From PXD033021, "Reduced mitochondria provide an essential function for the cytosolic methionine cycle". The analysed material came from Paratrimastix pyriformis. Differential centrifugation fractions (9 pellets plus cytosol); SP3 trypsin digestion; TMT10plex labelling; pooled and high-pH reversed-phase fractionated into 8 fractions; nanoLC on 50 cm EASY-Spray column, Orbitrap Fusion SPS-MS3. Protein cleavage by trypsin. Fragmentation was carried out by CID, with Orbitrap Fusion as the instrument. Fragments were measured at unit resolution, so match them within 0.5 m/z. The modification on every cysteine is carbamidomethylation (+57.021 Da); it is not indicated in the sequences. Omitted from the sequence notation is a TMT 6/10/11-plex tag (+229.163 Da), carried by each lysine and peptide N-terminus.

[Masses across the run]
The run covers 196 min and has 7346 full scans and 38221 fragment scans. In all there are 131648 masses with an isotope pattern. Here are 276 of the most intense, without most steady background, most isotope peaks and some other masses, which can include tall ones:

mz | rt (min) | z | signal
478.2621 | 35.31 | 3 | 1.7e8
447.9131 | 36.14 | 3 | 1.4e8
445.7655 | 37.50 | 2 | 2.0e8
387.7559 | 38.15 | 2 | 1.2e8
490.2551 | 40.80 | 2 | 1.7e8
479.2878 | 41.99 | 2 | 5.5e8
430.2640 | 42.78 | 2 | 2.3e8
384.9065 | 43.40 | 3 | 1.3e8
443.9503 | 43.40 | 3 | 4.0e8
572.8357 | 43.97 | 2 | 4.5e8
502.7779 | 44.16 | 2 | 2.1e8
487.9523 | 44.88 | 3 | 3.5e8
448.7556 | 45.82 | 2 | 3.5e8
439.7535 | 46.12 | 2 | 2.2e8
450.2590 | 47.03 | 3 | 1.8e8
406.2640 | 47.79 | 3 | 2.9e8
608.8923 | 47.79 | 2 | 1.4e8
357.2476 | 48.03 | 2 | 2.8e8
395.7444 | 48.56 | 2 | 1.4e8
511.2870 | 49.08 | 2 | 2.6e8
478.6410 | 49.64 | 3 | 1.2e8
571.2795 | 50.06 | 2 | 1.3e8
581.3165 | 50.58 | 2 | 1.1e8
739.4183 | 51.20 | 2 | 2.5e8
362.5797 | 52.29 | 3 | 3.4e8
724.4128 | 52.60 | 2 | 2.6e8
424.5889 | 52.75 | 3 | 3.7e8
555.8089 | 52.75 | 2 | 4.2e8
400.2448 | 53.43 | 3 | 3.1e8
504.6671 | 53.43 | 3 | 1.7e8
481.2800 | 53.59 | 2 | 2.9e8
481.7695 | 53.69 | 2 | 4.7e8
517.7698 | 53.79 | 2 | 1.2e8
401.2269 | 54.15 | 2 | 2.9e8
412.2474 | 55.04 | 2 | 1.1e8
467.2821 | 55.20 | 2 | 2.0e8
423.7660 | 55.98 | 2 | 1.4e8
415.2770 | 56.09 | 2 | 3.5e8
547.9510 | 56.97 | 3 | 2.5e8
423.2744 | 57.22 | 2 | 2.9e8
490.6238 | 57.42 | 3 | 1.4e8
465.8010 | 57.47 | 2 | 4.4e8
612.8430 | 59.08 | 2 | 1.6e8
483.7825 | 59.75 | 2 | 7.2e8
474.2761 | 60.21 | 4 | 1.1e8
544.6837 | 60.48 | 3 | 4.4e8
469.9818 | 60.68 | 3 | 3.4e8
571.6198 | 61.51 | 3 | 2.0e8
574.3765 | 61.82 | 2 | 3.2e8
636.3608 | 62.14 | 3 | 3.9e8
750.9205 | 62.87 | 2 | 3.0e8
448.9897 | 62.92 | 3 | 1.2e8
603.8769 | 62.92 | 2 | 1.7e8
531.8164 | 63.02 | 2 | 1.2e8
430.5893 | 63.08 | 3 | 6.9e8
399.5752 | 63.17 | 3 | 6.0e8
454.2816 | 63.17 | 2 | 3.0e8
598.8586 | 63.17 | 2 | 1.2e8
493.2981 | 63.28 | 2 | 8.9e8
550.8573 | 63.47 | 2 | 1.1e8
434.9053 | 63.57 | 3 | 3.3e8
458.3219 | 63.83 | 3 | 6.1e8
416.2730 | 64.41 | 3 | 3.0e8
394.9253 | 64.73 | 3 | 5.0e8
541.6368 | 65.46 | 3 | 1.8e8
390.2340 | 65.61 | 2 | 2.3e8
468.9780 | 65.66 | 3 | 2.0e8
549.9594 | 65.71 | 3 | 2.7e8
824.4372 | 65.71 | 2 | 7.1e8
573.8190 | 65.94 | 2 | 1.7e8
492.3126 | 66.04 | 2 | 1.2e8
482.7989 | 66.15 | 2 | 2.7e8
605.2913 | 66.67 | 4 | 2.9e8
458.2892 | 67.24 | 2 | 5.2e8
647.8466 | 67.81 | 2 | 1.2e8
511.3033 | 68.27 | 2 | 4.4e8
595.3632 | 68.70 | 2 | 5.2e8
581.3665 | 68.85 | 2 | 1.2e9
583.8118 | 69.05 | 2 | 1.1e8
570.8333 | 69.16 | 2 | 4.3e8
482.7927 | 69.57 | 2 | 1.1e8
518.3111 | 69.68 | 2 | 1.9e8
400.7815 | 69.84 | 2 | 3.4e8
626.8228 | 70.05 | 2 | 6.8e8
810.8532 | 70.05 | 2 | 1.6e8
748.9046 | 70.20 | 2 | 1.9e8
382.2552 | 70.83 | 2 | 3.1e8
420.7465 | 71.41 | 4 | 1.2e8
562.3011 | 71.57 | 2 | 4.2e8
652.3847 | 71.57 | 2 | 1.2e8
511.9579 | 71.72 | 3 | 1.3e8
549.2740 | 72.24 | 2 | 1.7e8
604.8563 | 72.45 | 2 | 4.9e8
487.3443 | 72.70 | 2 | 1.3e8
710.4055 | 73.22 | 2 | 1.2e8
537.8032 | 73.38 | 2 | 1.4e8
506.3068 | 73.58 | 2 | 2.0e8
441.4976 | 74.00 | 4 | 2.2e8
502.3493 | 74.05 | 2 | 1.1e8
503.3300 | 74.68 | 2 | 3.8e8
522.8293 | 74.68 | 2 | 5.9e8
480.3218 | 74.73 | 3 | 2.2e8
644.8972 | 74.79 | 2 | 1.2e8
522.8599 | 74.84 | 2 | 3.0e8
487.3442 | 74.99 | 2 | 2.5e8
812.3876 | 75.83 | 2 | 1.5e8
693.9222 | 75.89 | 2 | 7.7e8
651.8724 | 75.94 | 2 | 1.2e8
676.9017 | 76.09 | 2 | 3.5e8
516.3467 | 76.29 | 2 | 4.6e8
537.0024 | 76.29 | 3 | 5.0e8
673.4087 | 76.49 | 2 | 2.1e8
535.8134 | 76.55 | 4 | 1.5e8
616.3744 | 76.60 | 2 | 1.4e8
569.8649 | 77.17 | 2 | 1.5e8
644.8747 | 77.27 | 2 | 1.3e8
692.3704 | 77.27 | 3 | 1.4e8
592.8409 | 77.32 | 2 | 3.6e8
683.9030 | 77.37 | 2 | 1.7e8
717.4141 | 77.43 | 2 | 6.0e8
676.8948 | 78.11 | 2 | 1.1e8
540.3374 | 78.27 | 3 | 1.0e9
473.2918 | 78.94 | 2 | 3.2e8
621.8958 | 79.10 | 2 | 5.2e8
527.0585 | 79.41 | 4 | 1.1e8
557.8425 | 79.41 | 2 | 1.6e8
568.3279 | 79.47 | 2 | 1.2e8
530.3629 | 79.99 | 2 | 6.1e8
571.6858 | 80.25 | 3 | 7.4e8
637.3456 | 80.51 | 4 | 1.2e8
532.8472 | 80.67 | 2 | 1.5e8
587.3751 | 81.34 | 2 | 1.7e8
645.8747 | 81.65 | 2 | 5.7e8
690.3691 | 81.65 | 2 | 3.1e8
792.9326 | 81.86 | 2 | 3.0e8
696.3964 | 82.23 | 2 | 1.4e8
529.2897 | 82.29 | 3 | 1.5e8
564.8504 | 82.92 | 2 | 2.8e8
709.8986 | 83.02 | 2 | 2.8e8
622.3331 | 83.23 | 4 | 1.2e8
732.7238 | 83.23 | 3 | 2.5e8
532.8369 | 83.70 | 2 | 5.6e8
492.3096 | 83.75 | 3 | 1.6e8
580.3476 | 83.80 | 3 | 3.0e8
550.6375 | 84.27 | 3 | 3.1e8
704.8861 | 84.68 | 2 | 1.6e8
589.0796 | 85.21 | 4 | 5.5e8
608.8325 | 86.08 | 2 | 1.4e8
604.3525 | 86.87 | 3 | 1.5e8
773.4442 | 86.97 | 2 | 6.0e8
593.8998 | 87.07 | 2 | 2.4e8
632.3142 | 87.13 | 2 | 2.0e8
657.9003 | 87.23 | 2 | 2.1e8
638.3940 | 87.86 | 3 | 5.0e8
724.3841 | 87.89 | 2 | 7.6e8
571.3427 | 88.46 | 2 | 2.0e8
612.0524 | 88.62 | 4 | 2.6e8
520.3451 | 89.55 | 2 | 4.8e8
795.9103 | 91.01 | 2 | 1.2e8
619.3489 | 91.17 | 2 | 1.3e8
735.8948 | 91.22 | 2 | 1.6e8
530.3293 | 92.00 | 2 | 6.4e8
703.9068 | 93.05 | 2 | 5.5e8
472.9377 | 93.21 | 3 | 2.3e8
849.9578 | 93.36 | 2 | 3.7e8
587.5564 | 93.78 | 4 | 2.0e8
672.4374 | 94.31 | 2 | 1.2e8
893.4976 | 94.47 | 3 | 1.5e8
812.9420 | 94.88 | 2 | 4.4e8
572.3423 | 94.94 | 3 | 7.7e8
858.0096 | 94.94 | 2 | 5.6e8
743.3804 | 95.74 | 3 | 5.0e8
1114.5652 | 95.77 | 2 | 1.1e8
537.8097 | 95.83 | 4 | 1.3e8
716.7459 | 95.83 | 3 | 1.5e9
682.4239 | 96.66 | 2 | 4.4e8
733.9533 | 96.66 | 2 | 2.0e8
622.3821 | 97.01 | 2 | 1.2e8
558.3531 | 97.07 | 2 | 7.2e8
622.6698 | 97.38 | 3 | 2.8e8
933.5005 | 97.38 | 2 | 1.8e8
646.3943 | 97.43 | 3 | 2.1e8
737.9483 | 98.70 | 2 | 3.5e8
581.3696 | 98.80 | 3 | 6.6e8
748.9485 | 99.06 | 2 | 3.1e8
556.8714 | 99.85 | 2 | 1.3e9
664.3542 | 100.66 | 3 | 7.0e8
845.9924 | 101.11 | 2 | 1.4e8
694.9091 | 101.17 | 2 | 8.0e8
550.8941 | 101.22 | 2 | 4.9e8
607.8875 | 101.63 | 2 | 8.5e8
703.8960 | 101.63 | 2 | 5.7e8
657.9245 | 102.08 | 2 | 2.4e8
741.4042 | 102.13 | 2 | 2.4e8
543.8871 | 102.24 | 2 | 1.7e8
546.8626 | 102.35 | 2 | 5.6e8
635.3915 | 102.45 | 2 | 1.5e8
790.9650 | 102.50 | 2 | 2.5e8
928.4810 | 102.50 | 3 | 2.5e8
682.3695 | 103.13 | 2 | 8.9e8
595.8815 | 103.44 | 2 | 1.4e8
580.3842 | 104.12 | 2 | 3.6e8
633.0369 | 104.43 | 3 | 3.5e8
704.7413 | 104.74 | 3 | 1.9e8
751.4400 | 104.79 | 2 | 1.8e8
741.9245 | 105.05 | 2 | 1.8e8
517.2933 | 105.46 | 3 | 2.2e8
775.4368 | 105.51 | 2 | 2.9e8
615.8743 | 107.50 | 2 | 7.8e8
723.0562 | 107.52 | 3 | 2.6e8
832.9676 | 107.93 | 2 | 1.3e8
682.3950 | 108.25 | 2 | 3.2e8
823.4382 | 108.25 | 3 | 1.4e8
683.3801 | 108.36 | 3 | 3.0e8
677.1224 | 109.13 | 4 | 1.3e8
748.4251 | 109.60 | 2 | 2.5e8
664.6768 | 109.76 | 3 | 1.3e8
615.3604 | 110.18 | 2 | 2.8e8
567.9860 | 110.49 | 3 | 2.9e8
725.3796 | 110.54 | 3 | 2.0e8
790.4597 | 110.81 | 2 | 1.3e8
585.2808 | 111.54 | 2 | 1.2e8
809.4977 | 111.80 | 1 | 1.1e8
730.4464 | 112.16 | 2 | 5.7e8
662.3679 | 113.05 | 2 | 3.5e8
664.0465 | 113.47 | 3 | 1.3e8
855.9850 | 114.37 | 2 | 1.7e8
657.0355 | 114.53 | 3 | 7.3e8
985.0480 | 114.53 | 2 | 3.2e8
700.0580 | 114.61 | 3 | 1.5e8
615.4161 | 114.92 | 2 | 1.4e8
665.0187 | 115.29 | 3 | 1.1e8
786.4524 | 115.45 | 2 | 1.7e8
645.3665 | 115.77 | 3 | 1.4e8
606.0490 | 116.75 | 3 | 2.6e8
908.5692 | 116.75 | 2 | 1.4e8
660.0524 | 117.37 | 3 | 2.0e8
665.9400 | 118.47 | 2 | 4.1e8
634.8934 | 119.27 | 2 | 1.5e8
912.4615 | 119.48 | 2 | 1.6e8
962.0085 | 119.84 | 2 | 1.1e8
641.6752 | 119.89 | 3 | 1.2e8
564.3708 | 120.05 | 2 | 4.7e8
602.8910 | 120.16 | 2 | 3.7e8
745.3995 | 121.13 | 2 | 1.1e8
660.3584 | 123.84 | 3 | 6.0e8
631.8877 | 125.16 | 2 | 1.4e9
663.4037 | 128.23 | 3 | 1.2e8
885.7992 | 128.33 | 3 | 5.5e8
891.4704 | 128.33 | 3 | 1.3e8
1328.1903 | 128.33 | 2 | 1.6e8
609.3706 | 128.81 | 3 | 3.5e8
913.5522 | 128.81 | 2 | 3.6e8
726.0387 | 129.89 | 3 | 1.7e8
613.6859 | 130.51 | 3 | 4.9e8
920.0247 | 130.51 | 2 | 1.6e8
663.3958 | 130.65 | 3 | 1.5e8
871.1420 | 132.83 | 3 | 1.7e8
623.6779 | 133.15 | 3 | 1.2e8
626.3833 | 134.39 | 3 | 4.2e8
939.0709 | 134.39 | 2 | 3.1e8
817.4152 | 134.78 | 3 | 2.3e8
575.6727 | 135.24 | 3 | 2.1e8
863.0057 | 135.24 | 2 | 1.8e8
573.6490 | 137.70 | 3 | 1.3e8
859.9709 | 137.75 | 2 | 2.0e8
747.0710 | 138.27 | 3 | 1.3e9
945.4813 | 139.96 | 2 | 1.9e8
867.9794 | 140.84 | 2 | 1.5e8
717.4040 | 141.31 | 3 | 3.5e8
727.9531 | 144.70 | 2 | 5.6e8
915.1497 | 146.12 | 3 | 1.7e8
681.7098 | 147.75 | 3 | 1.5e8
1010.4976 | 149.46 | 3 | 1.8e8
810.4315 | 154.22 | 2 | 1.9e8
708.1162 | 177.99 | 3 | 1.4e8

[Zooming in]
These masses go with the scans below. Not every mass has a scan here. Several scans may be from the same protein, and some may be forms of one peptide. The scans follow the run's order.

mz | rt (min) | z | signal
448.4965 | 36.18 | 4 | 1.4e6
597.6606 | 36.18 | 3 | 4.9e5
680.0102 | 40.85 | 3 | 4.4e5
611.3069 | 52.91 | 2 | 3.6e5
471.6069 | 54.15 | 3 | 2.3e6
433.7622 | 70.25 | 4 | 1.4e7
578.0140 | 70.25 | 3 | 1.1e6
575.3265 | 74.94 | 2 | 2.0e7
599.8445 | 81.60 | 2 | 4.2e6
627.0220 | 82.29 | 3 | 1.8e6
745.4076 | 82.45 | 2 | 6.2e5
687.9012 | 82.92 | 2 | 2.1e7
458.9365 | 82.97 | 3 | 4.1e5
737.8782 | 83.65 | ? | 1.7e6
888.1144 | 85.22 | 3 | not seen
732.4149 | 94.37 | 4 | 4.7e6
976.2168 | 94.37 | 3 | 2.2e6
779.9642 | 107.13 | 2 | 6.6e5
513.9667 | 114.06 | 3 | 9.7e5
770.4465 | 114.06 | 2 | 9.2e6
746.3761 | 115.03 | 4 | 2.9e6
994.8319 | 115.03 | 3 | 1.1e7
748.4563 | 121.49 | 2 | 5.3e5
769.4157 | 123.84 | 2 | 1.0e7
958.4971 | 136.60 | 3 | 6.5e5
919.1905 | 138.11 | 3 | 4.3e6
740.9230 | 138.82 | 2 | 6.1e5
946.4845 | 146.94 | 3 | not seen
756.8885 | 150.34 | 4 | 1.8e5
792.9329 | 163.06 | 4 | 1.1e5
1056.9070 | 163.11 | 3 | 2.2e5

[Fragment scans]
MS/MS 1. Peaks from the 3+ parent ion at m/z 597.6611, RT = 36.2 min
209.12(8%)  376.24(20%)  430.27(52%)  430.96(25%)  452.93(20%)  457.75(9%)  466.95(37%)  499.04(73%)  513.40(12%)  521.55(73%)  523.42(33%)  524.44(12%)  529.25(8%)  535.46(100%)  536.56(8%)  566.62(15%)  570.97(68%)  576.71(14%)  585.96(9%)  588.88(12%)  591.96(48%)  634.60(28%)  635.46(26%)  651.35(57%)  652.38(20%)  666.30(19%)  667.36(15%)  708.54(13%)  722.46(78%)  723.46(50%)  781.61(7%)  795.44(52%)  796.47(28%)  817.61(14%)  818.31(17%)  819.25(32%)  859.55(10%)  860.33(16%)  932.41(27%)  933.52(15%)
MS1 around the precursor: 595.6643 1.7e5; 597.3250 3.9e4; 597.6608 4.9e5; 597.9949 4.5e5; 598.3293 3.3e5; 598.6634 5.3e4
Identified fragments: 376.24 is y1, 523.42 is y2, 651.35 is y3, 722.46 is y4, 859.55 is y5, 499.04 is y6²⁺, 529.25 is b3, 666.30 is b4, 795.44 is b5, 932.41 is b6, 466.95 is b6²⁺, 535.46 is b7²⁺, 570.97 is b8²⁺, 634.60 is b9²⁺, 457.75 is b6-H2O²⁺, 430.27 is a2 or y5²⁺, 591.96 is p-H2O³⁺, 524.44 is y2 13C, 652.38 is y3 13C, 796.47 is b5 13C, 933.52 is b6 13C
Best hit: EVAHEHHAQFK, 99%
From: rRNA adenine N(6)-methyltransferase (PAPYR_1682, A0ABQ8UT21)

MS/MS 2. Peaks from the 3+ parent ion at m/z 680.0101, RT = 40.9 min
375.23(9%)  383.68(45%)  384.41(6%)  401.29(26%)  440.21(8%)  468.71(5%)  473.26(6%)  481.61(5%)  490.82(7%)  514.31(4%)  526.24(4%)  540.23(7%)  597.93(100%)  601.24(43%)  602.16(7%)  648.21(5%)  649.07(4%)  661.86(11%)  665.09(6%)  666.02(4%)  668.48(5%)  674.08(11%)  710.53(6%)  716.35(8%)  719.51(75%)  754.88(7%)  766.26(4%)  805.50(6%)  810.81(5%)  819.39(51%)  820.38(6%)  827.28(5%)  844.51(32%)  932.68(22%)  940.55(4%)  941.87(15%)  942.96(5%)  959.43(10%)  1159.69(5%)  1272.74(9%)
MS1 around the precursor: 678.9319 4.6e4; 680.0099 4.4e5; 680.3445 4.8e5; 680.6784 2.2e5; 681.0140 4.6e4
Identified fragments: 401.29 is y3, 601.24 is y5, 716.35 is y6, 844.51 is y7, 959.43 is y8, 1159.69 is y10, 1272.74 is y11, 514.31 is b2, 383.68 is b4²⁺, 440.21 is b5²⁺, 490.82 is b6²⁺, 597.93 is b8²⁺, 661.86 is b9²⁺, 719.51 is b10²⁺, 819.39 is b12²⁺, 932.68 is b14²⁺, 710.53 is b10-H2O²⁺, 674.08 is p-H2O³⁺, 602.16 is y5 13C
Best hit: QRHDLTVDQDAEPER, 99%
From: Small nuclear ribonucleoprotein component (PAPYR_3939, A0ABQ8UKZ9)

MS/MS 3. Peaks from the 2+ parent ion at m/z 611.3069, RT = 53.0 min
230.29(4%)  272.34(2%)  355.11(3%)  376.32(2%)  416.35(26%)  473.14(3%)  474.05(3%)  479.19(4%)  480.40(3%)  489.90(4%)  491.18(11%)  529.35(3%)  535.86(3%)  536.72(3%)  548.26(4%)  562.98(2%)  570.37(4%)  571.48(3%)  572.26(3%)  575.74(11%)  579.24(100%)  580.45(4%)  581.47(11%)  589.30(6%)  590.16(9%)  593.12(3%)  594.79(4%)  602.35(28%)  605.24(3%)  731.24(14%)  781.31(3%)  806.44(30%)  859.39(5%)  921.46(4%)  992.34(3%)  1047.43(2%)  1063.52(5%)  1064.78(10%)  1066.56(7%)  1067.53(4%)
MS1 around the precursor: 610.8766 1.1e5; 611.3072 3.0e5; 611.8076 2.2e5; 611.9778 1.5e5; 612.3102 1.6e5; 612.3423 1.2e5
Identified fragments: 491.18 is y4, 806.44 is y6, 921.46 is y7, 416.35 is b2, 731.24 is b4, 859.39 is b5, 1047.43 is b7, 473.14 is y4-H2O
Best hit: ADWEQTSR, 99%
From: Separase (PAPYR_9945, A0ABQ8UCN3)

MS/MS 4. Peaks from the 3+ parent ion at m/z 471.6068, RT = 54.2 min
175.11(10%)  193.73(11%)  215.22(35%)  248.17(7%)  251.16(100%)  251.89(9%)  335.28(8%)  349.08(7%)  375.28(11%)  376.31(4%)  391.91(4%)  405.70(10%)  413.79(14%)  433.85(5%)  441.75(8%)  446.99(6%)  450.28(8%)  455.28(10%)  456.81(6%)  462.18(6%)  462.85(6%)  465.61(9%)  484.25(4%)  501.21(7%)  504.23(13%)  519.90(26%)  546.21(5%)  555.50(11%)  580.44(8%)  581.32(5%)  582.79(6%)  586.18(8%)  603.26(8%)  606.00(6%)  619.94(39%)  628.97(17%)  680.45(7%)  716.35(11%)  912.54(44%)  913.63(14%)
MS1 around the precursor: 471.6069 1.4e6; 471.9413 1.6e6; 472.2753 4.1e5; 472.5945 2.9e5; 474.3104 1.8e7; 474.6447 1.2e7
Identified fragments: 175.11 is y1, 375.28 is y3, 504.23 is y4, 603.26 is y5, 716.35 is y6, 912.54 is y8, 456.81 is y8²⁺, 193.73 is b1²⁺, 501.21 is b2, 251.16 is b2²⁺, 405.70 is b5²⁺, 455.28 is b6²⁺, 519.90 is b7²⁺, 555.50 is b8²⁺, 619.94 is b9²⁺, 484.25 is b2-NH3, 680.45 is b4-NH3, 465.61 is p-H2O³⁺, 913.63 is y8 13C
Best hit: RDPVLVEAER, 99%
From: CLASP N-terminal domain-containing protein (PAPYR_1986, A0ABQ8UV36)

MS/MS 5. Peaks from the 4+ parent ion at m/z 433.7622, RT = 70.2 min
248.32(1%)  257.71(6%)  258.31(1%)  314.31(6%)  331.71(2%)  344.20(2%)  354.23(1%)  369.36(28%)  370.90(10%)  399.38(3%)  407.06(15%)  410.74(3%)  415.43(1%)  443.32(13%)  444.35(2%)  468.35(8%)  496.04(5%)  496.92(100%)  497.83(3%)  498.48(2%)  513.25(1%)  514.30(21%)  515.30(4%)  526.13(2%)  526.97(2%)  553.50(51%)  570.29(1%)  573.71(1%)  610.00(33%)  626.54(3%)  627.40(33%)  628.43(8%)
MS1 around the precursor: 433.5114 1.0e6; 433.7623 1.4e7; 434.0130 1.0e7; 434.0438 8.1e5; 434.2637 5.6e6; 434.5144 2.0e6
Identified fragments: 410.74 is y5²⁺, 468.35 is y6²⁺, 496.92 is y7²⁺, 553.50 is y8²⁺, 369.36 is y8³⁺, 610.00 is y9²⁺, 407.06 is y9³⁺, 443.32 is b2, 514.30 is b3, 627.40 is b4, 370.90 is b5²⁺, 399.38 is b6²⁺, 444.35 is b2 13C, 515.30 is b3 13C, 628.43 is b4 13C
Best hit: NVALIGDLHHGK, 99%
From: Small nuclear ribonucleoprotein component (PAPYR_3939, A0ABQ8UKZ9)

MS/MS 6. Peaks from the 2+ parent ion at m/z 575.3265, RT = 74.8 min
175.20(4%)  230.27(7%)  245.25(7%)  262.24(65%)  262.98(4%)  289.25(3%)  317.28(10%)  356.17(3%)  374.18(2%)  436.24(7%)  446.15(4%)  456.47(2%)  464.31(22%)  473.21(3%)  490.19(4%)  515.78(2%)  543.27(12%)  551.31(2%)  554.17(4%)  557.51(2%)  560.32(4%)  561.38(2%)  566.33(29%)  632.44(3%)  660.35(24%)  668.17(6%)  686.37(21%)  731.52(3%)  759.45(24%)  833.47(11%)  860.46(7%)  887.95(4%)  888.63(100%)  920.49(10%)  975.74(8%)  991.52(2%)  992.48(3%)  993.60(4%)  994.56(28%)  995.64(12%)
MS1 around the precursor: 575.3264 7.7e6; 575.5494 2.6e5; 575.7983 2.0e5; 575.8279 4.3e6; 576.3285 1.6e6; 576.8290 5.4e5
Identified fragments: 175.20 is y1, 262.24 is y2, 490.19 is y4, 686.37 is y6, 833.47 is y7, 317.28 is b1, 464.31 is b2, 660.35 is b4, 759.45 is b5, 888.63 is b6, 975.74 is b7, 245.25 is y2-NH3, 374.18 is y3-NH3, 473.21 is y4-NH3, 446.15 is b2-H2O, 543.27 is b3-H2O, 289.25 is a1, 436.24 is a2, 632.44 is a4, 731.52 is a5, 860.46 is a6, 566.33 is p-H2O²⁺
Best hit: SFPVVESR, 99%
From: Small nuclear ribonucleoprotein component (PAPYR_3939, A0ABQ8UKZ9)

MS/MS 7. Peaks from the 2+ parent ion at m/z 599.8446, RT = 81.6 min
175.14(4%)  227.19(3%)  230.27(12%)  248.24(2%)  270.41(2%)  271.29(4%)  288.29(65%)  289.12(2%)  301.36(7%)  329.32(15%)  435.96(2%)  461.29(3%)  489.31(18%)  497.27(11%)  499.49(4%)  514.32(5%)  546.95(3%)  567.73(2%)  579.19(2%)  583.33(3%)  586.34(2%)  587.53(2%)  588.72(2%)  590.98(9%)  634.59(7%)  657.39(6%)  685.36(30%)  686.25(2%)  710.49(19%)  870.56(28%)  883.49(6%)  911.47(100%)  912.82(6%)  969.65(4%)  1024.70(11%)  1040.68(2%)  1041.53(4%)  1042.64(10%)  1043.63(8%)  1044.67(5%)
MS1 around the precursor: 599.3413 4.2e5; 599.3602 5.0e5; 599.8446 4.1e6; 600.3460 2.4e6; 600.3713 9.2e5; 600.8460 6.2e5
Identified fragments: 175.14 is y1, 288.29 is y2, 514.32 is y4, 710.49 is y6, 870.56 is y7, 329.32 is b1, 489.31 is b2, 586.34 is b3, 685.36 is b4, 911.47 is b6, 1024.70 is b7, 271.29 is y2-NH3, 497.27 is y4-NH3, 301.36 is a1, 461.29 is a2, 657.39 is a4, 883.49 is a6, 590.98 is p-H2O²⁺, 686.25 is b4 13C
Best hit: VCPVPELR, 99%
From: CLASP N-terminal domain-containing protein (PAPYR_1986, A0ABQ8UV36)

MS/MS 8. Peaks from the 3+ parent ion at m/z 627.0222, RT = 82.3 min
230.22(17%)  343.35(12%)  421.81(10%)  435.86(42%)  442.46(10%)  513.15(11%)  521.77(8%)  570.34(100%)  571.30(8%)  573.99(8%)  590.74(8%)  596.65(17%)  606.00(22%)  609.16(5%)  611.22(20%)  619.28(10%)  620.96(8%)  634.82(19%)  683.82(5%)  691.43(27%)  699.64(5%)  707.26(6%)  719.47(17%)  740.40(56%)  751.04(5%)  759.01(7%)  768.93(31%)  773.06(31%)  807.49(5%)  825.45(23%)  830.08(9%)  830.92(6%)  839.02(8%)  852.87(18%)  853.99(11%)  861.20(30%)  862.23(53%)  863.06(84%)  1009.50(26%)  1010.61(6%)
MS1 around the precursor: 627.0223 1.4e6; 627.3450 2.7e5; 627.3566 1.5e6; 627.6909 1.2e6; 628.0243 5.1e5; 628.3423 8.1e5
Identified fragments: 611.22 is y4, 740.40 is y5, 1009.50 is y8, 683.82 is y9²⁺, 719.47 is y10²⁺, 768.93 is y11²⁺, 343.35 is b1, 442.46 is b2, 435.86 is b4²⁺, 570.34 is b7²⁺, 634.82 is b8²⁺, 691.43 is b9²⁺, 773.06 is b10²⁺, 513.15 is b6²⁺ or y11³⁺, 1010.61 is y8 13C
Best hit: LVAKPGDELYCR, 99%
From: rRNA adenine N(6)-methyltransferase (PAPYR_1682, A0ABQ8UT21)

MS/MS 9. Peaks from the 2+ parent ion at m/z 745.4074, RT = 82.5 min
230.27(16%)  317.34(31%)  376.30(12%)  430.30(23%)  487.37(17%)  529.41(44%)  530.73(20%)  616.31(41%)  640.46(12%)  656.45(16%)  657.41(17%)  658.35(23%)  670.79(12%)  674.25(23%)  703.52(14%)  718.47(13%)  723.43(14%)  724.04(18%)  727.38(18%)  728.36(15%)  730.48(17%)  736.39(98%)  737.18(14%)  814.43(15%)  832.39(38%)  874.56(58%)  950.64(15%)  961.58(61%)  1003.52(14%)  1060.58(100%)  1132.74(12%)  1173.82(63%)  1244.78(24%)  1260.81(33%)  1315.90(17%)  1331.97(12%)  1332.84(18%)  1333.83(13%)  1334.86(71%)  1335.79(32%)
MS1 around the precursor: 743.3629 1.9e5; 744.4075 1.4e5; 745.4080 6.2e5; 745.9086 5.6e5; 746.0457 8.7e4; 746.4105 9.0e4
Identified fragments: 529.41 is y5, 658.35 is y6, 874.56 is y8, 1003.52 is y9, 1060.58 is y10, 530.73 is y10²⁺, 487.37 is b3, 616.31 is b4, 703.52 is b5, 832.39 is b6, 961.58 is b7, 1244.78 is b10, 1315.90 is b11, 640.46 is y6-H2O, 814.43 is b6-H2O, 317.34 is y3 or b1, 430.30 is y4 or b2, 1173.82 is y11 or b9, 736.39 is p-H2O²⁺
Best hit: SLGESEEVLAAR, 99%
From: Small nuclear ribonucleoprotein component (PAPYR_3939, A0ABQ8UKZ9)

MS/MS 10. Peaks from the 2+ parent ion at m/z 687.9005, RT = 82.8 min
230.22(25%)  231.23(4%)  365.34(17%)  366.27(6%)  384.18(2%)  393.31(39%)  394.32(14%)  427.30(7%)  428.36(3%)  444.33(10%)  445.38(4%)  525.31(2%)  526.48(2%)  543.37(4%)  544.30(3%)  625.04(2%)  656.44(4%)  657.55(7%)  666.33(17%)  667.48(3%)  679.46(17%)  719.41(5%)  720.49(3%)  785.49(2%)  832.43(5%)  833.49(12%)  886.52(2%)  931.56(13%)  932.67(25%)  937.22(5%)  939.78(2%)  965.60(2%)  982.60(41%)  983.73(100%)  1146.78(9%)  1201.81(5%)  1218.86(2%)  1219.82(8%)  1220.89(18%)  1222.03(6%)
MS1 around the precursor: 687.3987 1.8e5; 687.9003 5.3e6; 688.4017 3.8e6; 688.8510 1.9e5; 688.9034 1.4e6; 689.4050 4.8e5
Identified fragments: 444.33 is y4, 543.37 is y5, 656.44 is y6, 982.60 is y9, 393.31 is b1, 719.41 is b4, 832.43 is b5, 931.56 is b6, 427.30 is y4-NH3, 525.31 is y5-H2O, 965.60 is y9-NH3, 365.34 is a1, 394.32 is b1 13C, 428.36 is y4-NH3 13C, 445.38 is y4 13C
Best hit: YPTQIVPTAR, 90%
From: Small nuclear ribonucleoprotein component (PAPYR_3939, A0ABQ8UKZ9)

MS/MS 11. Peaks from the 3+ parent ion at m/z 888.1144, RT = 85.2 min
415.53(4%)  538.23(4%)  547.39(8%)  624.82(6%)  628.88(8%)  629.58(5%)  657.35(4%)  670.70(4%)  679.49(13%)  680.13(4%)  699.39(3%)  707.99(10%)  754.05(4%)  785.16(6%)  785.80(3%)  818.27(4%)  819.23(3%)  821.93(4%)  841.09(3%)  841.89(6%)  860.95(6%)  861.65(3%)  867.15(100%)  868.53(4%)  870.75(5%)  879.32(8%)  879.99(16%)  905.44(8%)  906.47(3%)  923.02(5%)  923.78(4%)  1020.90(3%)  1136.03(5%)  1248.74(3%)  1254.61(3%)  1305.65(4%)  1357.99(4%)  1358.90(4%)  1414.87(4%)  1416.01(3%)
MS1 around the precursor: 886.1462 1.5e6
Identified fragments: 905.44 is y8, 1248.74 is y11, 624.82 is y11²⁺, 1305.65 is y12, 415.53 is b3²⁺, 547.39 is b5²⁺, 628.88 is b6²⁺, 679.49 is b7²⁺, 1414.87 is b8, 707.99 is b8²⁺, 821.93 is b10²⁺, 923.02 is b12²⁺, 906.47 is y8 13C, 1416.01 is b8 13C
Best hit: KLEYTYTGPMDSPQAEAM[+15.9949]R, 99%
From: Small nuclear ribonucleoprotein component (PAPYR_3939, A0ABQ8UKZ9)

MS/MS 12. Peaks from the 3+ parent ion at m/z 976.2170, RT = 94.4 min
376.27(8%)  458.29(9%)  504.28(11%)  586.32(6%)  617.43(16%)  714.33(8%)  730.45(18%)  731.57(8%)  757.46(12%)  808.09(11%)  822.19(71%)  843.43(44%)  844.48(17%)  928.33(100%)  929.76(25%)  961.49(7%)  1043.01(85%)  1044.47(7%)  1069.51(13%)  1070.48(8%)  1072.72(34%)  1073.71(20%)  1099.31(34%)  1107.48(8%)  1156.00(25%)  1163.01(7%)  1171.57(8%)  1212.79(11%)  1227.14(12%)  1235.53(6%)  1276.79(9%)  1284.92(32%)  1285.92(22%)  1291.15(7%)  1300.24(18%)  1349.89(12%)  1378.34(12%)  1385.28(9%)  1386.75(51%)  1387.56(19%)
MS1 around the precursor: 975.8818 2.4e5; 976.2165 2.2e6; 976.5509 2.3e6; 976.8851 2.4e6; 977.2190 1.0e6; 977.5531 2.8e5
Identified fragments: 376.27 is y1, 504.28 is y2, 617.43 is y3, 730.45 is y4, 1072.72 is y7, 1284.92 is y9, 929.76 is y12²⁺, 1107.48 is y15²⁺, 1171.57 is y16²⁺, 1235.53 is y17²⁺, 458.29 is b2, 586.32 is b3, 714.33 is b4, 843.43 is b5, 1069.51 is b7, 757.46 is b9²⁺, 822.19 is b10²⁺, 928.33 is b12²⁺, 1099.31 is b15²⁺, 1156.00 is b16²⁺, 1043.01 is b14²⁺ or y14²⁺, 731.57 is y4 13C, 844.48 is b5 13C, 1070.48 is b7 13C, 1073.71 is y7 13C, 1285.92 is y9 13C
Best hit: VEQQEPESKEPDTQIILQK, 99%
From: Small nuclear ribonucleoprotein component (PAPYR_3939, A0ABQ8UKZ9)

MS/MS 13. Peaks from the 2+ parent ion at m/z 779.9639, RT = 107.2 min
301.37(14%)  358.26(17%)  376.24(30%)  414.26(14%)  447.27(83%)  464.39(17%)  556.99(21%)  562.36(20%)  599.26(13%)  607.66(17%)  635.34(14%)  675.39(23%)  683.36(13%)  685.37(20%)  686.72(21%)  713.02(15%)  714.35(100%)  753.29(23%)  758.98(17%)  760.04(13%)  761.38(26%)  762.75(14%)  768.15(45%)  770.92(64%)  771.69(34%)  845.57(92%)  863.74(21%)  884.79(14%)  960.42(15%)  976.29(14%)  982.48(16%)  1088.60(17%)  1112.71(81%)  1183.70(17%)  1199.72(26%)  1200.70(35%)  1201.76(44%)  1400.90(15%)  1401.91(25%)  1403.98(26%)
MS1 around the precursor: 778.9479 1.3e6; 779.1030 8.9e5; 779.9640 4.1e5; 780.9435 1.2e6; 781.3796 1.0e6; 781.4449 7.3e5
Identified fragments: 376.24 is y1, 447.27 is y2, 562.36 is y3, 675.39 is y4, 845.57 is y6, 960.42 is y7, 301.37 is b1, 414.26 is b2, 599.26 is b4, 714.35 is b5, 1112.71 is b9, 1183.70 is b10, 358.26 is y1-H2O, 753.29 is b6-H2O, 770.92 is p-H2O²⁺
Best hit: ALNADGLLDAK, 99%
From: Separase (PAPYR_9945, A0ABQ8UCN3)

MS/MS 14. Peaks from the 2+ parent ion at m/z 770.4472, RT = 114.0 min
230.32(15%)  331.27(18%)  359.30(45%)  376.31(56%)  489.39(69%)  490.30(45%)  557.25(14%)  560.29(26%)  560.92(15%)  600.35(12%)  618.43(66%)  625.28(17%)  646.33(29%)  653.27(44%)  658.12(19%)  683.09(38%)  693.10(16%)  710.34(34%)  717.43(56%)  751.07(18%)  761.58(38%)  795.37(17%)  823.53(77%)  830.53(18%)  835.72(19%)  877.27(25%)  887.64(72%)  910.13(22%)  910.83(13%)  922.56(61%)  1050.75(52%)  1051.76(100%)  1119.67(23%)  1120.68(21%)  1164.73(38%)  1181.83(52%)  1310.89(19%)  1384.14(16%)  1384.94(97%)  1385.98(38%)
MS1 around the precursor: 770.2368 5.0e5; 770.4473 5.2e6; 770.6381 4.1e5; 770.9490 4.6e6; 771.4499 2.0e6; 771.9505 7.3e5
Identified fragments: 376.31 is y1, 489.39 is y2, 618.43 is y3, 717.43 is y4, 830.53 is y5, 887.64 is y6, 1050.75 is y7, 1181.83 is y8, 359.30 is b1, 653.27 is b3, 710.34 is b4, 823.53 is b5, 922.56 is b6, 1164.73 is b8, 600.35 is y3-H2O, 331.27 is a1, 625.28 is a3, 761.58 is p-H2O²⁺
Best hit: EMYGLVEIK, 99%
From: Small nuclear ribonucleoprotein component (PAPYR_3939, A0ABQ8UKZ9)

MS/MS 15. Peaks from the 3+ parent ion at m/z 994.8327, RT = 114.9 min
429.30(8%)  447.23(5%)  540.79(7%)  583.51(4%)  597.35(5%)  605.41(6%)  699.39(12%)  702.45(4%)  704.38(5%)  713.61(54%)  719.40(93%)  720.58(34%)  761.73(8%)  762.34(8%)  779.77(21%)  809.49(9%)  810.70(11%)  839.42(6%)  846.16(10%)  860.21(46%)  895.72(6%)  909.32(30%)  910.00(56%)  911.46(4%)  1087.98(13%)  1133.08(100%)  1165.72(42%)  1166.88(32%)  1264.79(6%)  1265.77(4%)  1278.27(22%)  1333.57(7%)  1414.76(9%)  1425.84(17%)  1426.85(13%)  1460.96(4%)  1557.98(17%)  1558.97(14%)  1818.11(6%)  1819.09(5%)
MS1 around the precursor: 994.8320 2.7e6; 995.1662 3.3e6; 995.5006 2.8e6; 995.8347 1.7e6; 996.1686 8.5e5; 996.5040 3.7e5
Identified fragments: 719.40 is y7, 1165.72 is y11, 583.51 is y11²⁺, 1264.79 is y12, 1460.96 is y14, 1557.98 is y15, 779.77 is y15²⁺, 1087.98 is y20²⁺, 429.30 is b2, 597.35 is b4, 809.49 is b6, 540.79 is b8²⁺, 1425.84 is b11, 713.61 is b11²⁺, 761.73 is b12²⁺, 810.70 is b13²⁺, 860.21 is b14²⁺, 1818.11 is b15, 909.32 is b15²⁺, 702.45 is y7-NH3, 720.58 is y7 13C, 1166.88 is y11 13C, 1265.77 is y12 13C, 1426.85 is b11 13C, 1558.97 is y15 13C, 1819.09 is b15 13C
Best hit: AQPAPDRDESEPPVVPSFDPAAFASR, 90%
From: Small nuclear ribonucleoprotein component (PAPYR_3939, A0ABQ8UKZ9)

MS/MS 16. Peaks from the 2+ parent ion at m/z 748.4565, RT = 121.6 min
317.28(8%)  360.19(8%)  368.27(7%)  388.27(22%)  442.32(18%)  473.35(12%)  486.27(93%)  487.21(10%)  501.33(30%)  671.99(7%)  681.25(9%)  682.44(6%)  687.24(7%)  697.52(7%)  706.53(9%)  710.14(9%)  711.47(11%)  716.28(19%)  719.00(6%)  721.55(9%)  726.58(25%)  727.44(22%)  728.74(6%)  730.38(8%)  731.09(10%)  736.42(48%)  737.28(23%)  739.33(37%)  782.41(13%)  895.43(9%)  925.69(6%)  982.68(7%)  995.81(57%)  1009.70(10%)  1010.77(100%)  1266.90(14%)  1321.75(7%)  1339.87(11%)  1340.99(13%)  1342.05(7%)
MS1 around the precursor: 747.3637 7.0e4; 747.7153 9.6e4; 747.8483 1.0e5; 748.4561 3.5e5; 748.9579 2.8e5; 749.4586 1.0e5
Identified fragments: 486.27 is y4, 995.81 is y9, 317.28 is b1, 388.27 is b2, 501.33 is b3, 711.47 is b5, 782.41 is b6, 895.43 is b7, 1010.77 is b8, 1321.75 is b11, 368.27 is y3-NH3, 697.52 is y6-NH3, 360.19 is a2, 473.35 is a3, 982.68 is a8, 739.33 is p-H2O²⁺, 487.21 is y4 13C
Best hit: SALPLALDTPLR, 99%
From: Importin subunit alpha-1a (PAPYR_1830, A0ABQ8UVE2)

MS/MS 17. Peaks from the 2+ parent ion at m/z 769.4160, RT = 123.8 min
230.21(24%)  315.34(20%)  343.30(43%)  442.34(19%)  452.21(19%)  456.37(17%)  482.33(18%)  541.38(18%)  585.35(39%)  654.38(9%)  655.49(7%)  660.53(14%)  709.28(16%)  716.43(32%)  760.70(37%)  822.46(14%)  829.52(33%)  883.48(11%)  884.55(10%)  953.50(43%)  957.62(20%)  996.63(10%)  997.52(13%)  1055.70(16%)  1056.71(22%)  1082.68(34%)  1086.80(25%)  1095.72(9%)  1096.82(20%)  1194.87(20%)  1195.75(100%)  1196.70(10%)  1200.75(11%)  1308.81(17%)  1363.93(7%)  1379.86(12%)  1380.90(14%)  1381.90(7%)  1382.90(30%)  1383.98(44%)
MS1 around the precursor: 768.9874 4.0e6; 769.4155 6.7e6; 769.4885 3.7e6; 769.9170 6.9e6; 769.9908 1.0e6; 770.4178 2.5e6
Identified fragments: 452.21 is y3, 709.28 is y5, 822.46 is y6, 953.50 is y7, 1082.68 is y8, 1195.75 is y9, 343.30 is b1, 456.37 is b2, 585.35 is b3, 716.43 is b4, 829.52 is b5, 957.62 is b6, 1200.75 is b8, 1363.93 is b9, 315.34 is a1, 760.70 is p-H2O²⁺, 1196.70 is y9 13C
Best hit: ILEMIQENYR, 99%
From: rRNA adenine N(6)-methyltransferase (PAPYR_1682, A0ABQ8UT21)

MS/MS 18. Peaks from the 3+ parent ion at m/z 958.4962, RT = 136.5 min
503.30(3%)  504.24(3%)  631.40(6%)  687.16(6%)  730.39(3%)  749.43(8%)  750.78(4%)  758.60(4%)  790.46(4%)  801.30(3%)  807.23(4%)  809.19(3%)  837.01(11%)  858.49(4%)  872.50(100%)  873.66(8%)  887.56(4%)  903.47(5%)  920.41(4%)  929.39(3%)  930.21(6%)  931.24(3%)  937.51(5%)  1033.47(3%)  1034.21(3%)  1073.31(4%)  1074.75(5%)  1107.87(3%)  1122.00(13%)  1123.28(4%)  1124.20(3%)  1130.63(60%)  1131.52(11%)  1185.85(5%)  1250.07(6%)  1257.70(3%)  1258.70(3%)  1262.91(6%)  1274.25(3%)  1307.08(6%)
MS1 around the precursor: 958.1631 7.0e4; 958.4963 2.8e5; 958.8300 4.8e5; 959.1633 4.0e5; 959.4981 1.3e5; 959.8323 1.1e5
Identified fragments: 504.24 is y4, 920.41 is y7, 872.50 is y14²⁺, 930.21 is y15²⁺, 503.30 is b3, 758.60 is b6, 887.56 is b7, 1130.63 is b9, 858.49 is b14²⁺, 1034.21 is b17²⁺, 1131.52 is b9 13C
Best hit: TATLAAEQDPPEFDTHIFRPLQF, 90%
From: Small nuclear ribonucleoprotein component (PAPYR_3939, A0ABQ8UKZ9)

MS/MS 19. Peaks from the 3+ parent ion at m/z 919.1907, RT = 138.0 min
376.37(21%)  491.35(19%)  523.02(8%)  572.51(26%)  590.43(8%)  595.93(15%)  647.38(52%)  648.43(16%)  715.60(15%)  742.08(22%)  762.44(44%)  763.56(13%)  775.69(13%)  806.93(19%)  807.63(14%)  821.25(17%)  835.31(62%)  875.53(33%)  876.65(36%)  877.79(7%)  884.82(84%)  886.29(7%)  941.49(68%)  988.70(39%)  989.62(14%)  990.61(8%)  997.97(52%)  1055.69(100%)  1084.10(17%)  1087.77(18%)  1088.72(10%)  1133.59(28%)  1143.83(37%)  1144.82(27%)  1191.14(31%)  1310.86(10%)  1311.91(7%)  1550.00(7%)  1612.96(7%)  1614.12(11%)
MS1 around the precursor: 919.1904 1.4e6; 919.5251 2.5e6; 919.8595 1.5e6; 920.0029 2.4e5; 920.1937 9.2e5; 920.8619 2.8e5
Identified fragments: 376.37 is y1, 491.35 is y2, 590.43 is y3, 647.38 is y4, 762.44 is y5, 875.53 is y6, 988.70 is y7, 1087.77 is y8, 1612.96 is y13, 806.93 is y13²⁺, 876.65 is b5, 523.02 is b7²⁺, 1143.83 is b8, 742.08 is b12²⁺, 835.31 is b13²⁺, 884.82 is b14²⁺, 941.49 is b15²⁺, 997.97 is b16²⁺, 1133.59 is b19²⁺, 1191.14 is b20²⁺, 572.51 is b8²⁺ or y3-H2O, 763.56 is y5 13C, 877.79 is b5 13C, 989.62 is y7 13C, 1088.72 is y8 13C, 1144.82 is b8 13C
Best hit: YRVEVPAVPAGNWVLLDGVDK, 99%
From: Small nuclear ribonucleoprotein component (PAPYR_3939, A0ABQ8UKZ9)

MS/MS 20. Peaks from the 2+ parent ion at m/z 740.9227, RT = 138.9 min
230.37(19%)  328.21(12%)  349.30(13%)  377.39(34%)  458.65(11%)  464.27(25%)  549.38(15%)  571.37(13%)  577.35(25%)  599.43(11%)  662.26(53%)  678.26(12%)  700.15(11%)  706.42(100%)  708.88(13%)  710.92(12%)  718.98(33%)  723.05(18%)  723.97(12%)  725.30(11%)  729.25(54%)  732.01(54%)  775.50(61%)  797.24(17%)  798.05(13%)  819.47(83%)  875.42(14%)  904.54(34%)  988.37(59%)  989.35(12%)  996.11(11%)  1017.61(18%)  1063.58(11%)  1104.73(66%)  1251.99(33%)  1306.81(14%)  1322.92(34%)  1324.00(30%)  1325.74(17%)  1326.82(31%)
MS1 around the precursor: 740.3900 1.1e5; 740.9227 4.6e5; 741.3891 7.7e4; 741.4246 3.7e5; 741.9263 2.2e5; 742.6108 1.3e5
Identified fragments: 662.26 is y6, 775.50 is y7, 904.54 is y8, 1017.61 is y9, 1104.73 is y10, 377.39 is b1, 464.27 is b2, 577.35 is b3, 706.42 is b4, 819.47 is b5, 1063.58 is b7, 1306.81 is b10, 349.30 is a1, 549.38 is a3, 732.01 is p-H2O²⁺
Best hit: FSIELPFTAAR, 99%
From: Ca2+:Cation Antiporter (PAPYR_8072, A0ABQ8UBL4)

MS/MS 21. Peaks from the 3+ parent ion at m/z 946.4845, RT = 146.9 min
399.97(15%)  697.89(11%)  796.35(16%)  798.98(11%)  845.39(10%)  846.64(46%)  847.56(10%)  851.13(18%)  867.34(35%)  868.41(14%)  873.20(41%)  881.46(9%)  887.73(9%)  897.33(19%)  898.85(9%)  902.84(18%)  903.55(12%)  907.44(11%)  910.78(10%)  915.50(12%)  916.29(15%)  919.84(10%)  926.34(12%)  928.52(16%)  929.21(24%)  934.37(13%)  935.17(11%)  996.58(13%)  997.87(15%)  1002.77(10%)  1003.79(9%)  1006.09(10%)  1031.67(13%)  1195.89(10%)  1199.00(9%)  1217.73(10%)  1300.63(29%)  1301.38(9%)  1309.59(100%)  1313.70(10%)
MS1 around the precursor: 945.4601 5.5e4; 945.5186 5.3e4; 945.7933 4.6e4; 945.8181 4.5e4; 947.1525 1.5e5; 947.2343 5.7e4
Identified fragments: 846.64 is y5, 1031.67 is y7, 915.50 is b6, 1313.70 is b10, 996.58 is b16²⁺, 847.56 is y5 13C
Best hit: ATQQAWIDGLDACFGQPEMLK, 90%
From: Separase (PAPYR_9945, A0ABQ8UCN3)

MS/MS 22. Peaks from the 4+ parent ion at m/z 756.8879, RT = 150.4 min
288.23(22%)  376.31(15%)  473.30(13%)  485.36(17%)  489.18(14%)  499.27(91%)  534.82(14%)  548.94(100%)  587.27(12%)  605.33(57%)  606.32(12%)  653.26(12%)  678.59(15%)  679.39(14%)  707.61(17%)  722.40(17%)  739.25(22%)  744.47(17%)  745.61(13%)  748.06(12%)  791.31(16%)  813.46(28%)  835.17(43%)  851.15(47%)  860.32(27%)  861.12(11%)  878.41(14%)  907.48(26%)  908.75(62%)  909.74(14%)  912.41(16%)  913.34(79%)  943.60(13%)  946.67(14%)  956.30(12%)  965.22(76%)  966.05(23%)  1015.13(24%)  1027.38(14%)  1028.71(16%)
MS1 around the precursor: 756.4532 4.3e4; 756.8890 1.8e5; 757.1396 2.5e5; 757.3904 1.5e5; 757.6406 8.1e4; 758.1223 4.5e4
Identified fragments: 288.23 is y2, 653.26 is y5, 912.41 is y7, 1027.38 is y8, 485.36 is y12³⁺, 835.17 is y15²⁺, 908.75 is y16²⁺, 965.22 is y17²⁺, 587.27 is b3, 860.32 is b6, 499.27 is b7²⁺, 548.94 is b8²⁺, 605.33 is b9²⁺, 707.61 is b11²⁺, 851.15 is b14²⁺, 907.48 is b15²⁺, 913.34 is b23³⁺
Best hit: VEESGEHVIFGTGELALDCVLHDLR, 99%
From: Small nuclear ribonucleoprotein component (PAPYR_3939, A0ABQ8UKZ9)

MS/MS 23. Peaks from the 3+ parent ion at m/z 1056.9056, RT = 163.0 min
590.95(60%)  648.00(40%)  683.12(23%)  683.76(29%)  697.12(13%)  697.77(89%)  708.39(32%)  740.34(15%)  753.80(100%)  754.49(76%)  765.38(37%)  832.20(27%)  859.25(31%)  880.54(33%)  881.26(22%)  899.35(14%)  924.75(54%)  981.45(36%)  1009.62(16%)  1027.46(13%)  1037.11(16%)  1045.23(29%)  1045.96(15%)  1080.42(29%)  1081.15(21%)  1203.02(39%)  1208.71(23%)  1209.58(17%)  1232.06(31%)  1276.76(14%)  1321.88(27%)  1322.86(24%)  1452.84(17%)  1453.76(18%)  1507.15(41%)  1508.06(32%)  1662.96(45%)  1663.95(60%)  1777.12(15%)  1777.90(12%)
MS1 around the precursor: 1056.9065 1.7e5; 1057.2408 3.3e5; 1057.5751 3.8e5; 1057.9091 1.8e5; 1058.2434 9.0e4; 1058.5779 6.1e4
Identified fragments: 765.38 is y7, 880.54 is y8, 1009.62 is y9, 1208.71 is y11, 1321.88 is y12, 1452.84 is y13, 1662.96 is y15, 832.20 is y15²⁺, 708.39 is b4, 590.95 is b6²⁺, 648.00 is b7²⁺, 697.77 is b8²⁺, 1507.15 is b9, 859.25 is b11²⁺, 924.75 is b12²⁺, 981.45 is b13²⁺, 1045.23 is b14²⁺, 1203.02 is b17²⁺, 1080.42 is y10 or b15²⁺, 1209.58 is y11 13C, 1322.86 is y12 13C, 1453.76 is y13 13C, 1508.06 is b9 13C
Best hit: SYIDKDNVLPLMLQAEDFGSSVLR, 99%
From: Importin subunit alpha-1a (PAPYR_1830, A0ABQ8UVE2)

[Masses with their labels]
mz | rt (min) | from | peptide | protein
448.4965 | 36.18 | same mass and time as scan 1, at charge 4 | EVAHEHHAQFK | rRNA adenine N(6)-methyltransferase (A0ABQ8UT21)
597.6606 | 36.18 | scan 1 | EVAHEHHAQFK | rRNA adenine N(6)-methyltransferase (A0ABQ8UT21)
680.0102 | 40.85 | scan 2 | QRHDLTVDQDAEPER | Small nuclear ribonucleoprotein component (A0ABQ8UKZ9)
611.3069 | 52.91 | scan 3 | ADWEQTSR | Separase (A0ABQ8UCN3)
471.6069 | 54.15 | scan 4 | RDPVLVEAER | CLASP N-terminal domain-containing protein (A0ABQ8UV36)
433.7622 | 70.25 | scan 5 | NVALIGDLHHGK | Small nuclear ribonucleoprotein component (A0ABQ8UKZ9)
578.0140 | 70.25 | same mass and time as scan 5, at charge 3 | NVALIGDLHHGK | Small nuclear ribonucleoprotein component (A0ABQ8UKZ9)
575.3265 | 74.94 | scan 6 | SFPVVESR | Small nuclear ribonucleoprotein component (A0ABQ8UKZ9)
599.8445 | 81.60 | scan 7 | VCPVPELR | CLASP N-terminal domain-containing protein (A0ABQ8UV36)
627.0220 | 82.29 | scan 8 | LVAKPGDELYCR | rRNA adenine N(6)-methyltransferase (A0ABQ8UT21)
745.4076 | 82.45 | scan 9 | SLGESEEVLAAR | Small nuclear ribonucleoprotein component (A0ABQ8UKZ9)
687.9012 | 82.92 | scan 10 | YPTQIVPTAR | Small nuclear ribonucleoprotein component (A0ABQ8UKZ9)
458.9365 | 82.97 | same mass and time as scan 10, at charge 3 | YPTQIVPTAR | Small nuclear ribonucleoprotein component (A0ABQ8UKZ9)
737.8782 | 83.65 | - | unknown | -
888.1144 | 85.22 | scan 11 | KLEYTYTGPMDSPQAEAM[+15.9949]R | Small nuclear ribonucleoprotein component (A0ABQ8UKZ9)
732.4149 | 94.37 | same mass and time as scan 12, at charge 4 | VEQQEPESKEPDTQIILQK | Small nuclear ribonucleoprotein component (A0ABQ8UKZ9)
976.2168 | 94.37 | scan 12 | VEQQEPESKEPDTQIILQK | Small nuclear ribonucleoprotein component (A0ABQ8UKZ9)
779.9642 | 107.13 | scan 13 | ALNADGLLDAK | Separase (A0ABQ8UCN3)
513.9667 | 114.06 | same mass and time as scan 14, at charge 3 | EMYGLVEIK | Small nuclear ribonucleoprotein component (A0ABQ8UKZ9)
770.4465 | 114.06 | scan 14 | EMYGLVEIK | Small nuclear ribonucleoprotein component (A0ABQ8UKZ9)
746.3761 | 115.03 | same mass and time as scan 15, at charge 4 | AQPAPDRDESEPPVVPSFDPAAFASR | Small nuclear ribonucleoprotein component (A0ABQ8UKZ9)
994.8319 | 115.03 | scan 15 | AQPAPDRDESEPPVVPSFDPAAFASR | Small nuclear ribonucleoprotein component (A0ABQ8UKZ9)
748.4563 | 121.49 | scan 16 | SALPLALDTPLR | Importin subunit alpha-1a (A0ABQ8UVE2)
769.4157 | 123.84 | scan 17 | ILEMIQENYR | rRNA adenine N(6)-methyltransferase (A0ABQ8UT21)
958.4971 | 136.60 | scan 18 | TATLAAEQDPPEFDTHIFRPLQF | Small nuclear ribonucleoprotein component (A0ABQ8UKZ9)
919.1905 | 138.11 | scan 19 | YRVEVPAVPAGNWVLLDGVDK | Small nuclear ribonucleoprotein component (A0ABQ8UKZ9)
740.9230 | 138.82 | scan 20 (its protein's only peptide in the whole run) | FSIELPFTAAR | Ca2+:Cation Antiporter (A0ABQ8UBL4) (rests on one peptide)
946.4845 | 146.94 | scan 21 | ATQQAWIDGLDACFGQPEMLK | Separase (A0ABQ8UCN3)
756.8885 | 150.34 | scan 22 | VEESGEHVIFGTGELALDCVLHDLR | Small nuclear ribonucleoprotein component (A0ABQ8UKZ9)
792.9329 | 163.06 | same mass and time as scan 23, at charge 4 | SYIDKDNVLPLMLQAEDFGSSVLR | Importin subunit alpha-1a (A0ABQ8UVE2)
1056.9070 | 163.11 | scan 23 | SYIDKDNVLPLMLQAEDFGSSVLR | Importin subunit alpha-1a (A0ABQ8UVE2)

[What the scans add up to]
- Scans 1, 8 and 17: 3 peptides of rRNA adenine N(6)-methyltransferase (PAPYR_1682, A0ABQ8UT21). These scans cover residues 4-14, 152-163 and 236-245 of its 303 residues.
- Scans 2, 5, 6, 9, 10, 11, 12, 14, 15, 18, 19 and 22: 12 peptides of Small nuclear ribonucleoprotein component (PAPYR_3939, A0ABQ8UKZ9). These scans cover residues 52-70, 106-120, 160-171, 359-384, 428-439, 492-510, 582-602, 607-629, 660-701 and 827-836 of its 995 residues.
- Scans 3, 13 and 21: 3 peptides of Separase (PAPYR_9945, A0ABQ8UCN3). These scans cover residues 1083-1090, 2195-2205 and 2663-2683 of its 4186 residues.
- Scans 4 and 7: 2 peptides of CLASP N-terminal domain-containing protein (PAPYR_1986, A0ABQ8UV36). These scans cover residues 121-128 and 178-187 of its 525 residues.
- Scans 16 and 23: 2 peptides of Importin subunit alpha-1a (PAPYR_1830, A0ABQ8UVE2). These scans cover residues 455-466 and 812-835 of its 1525 residues.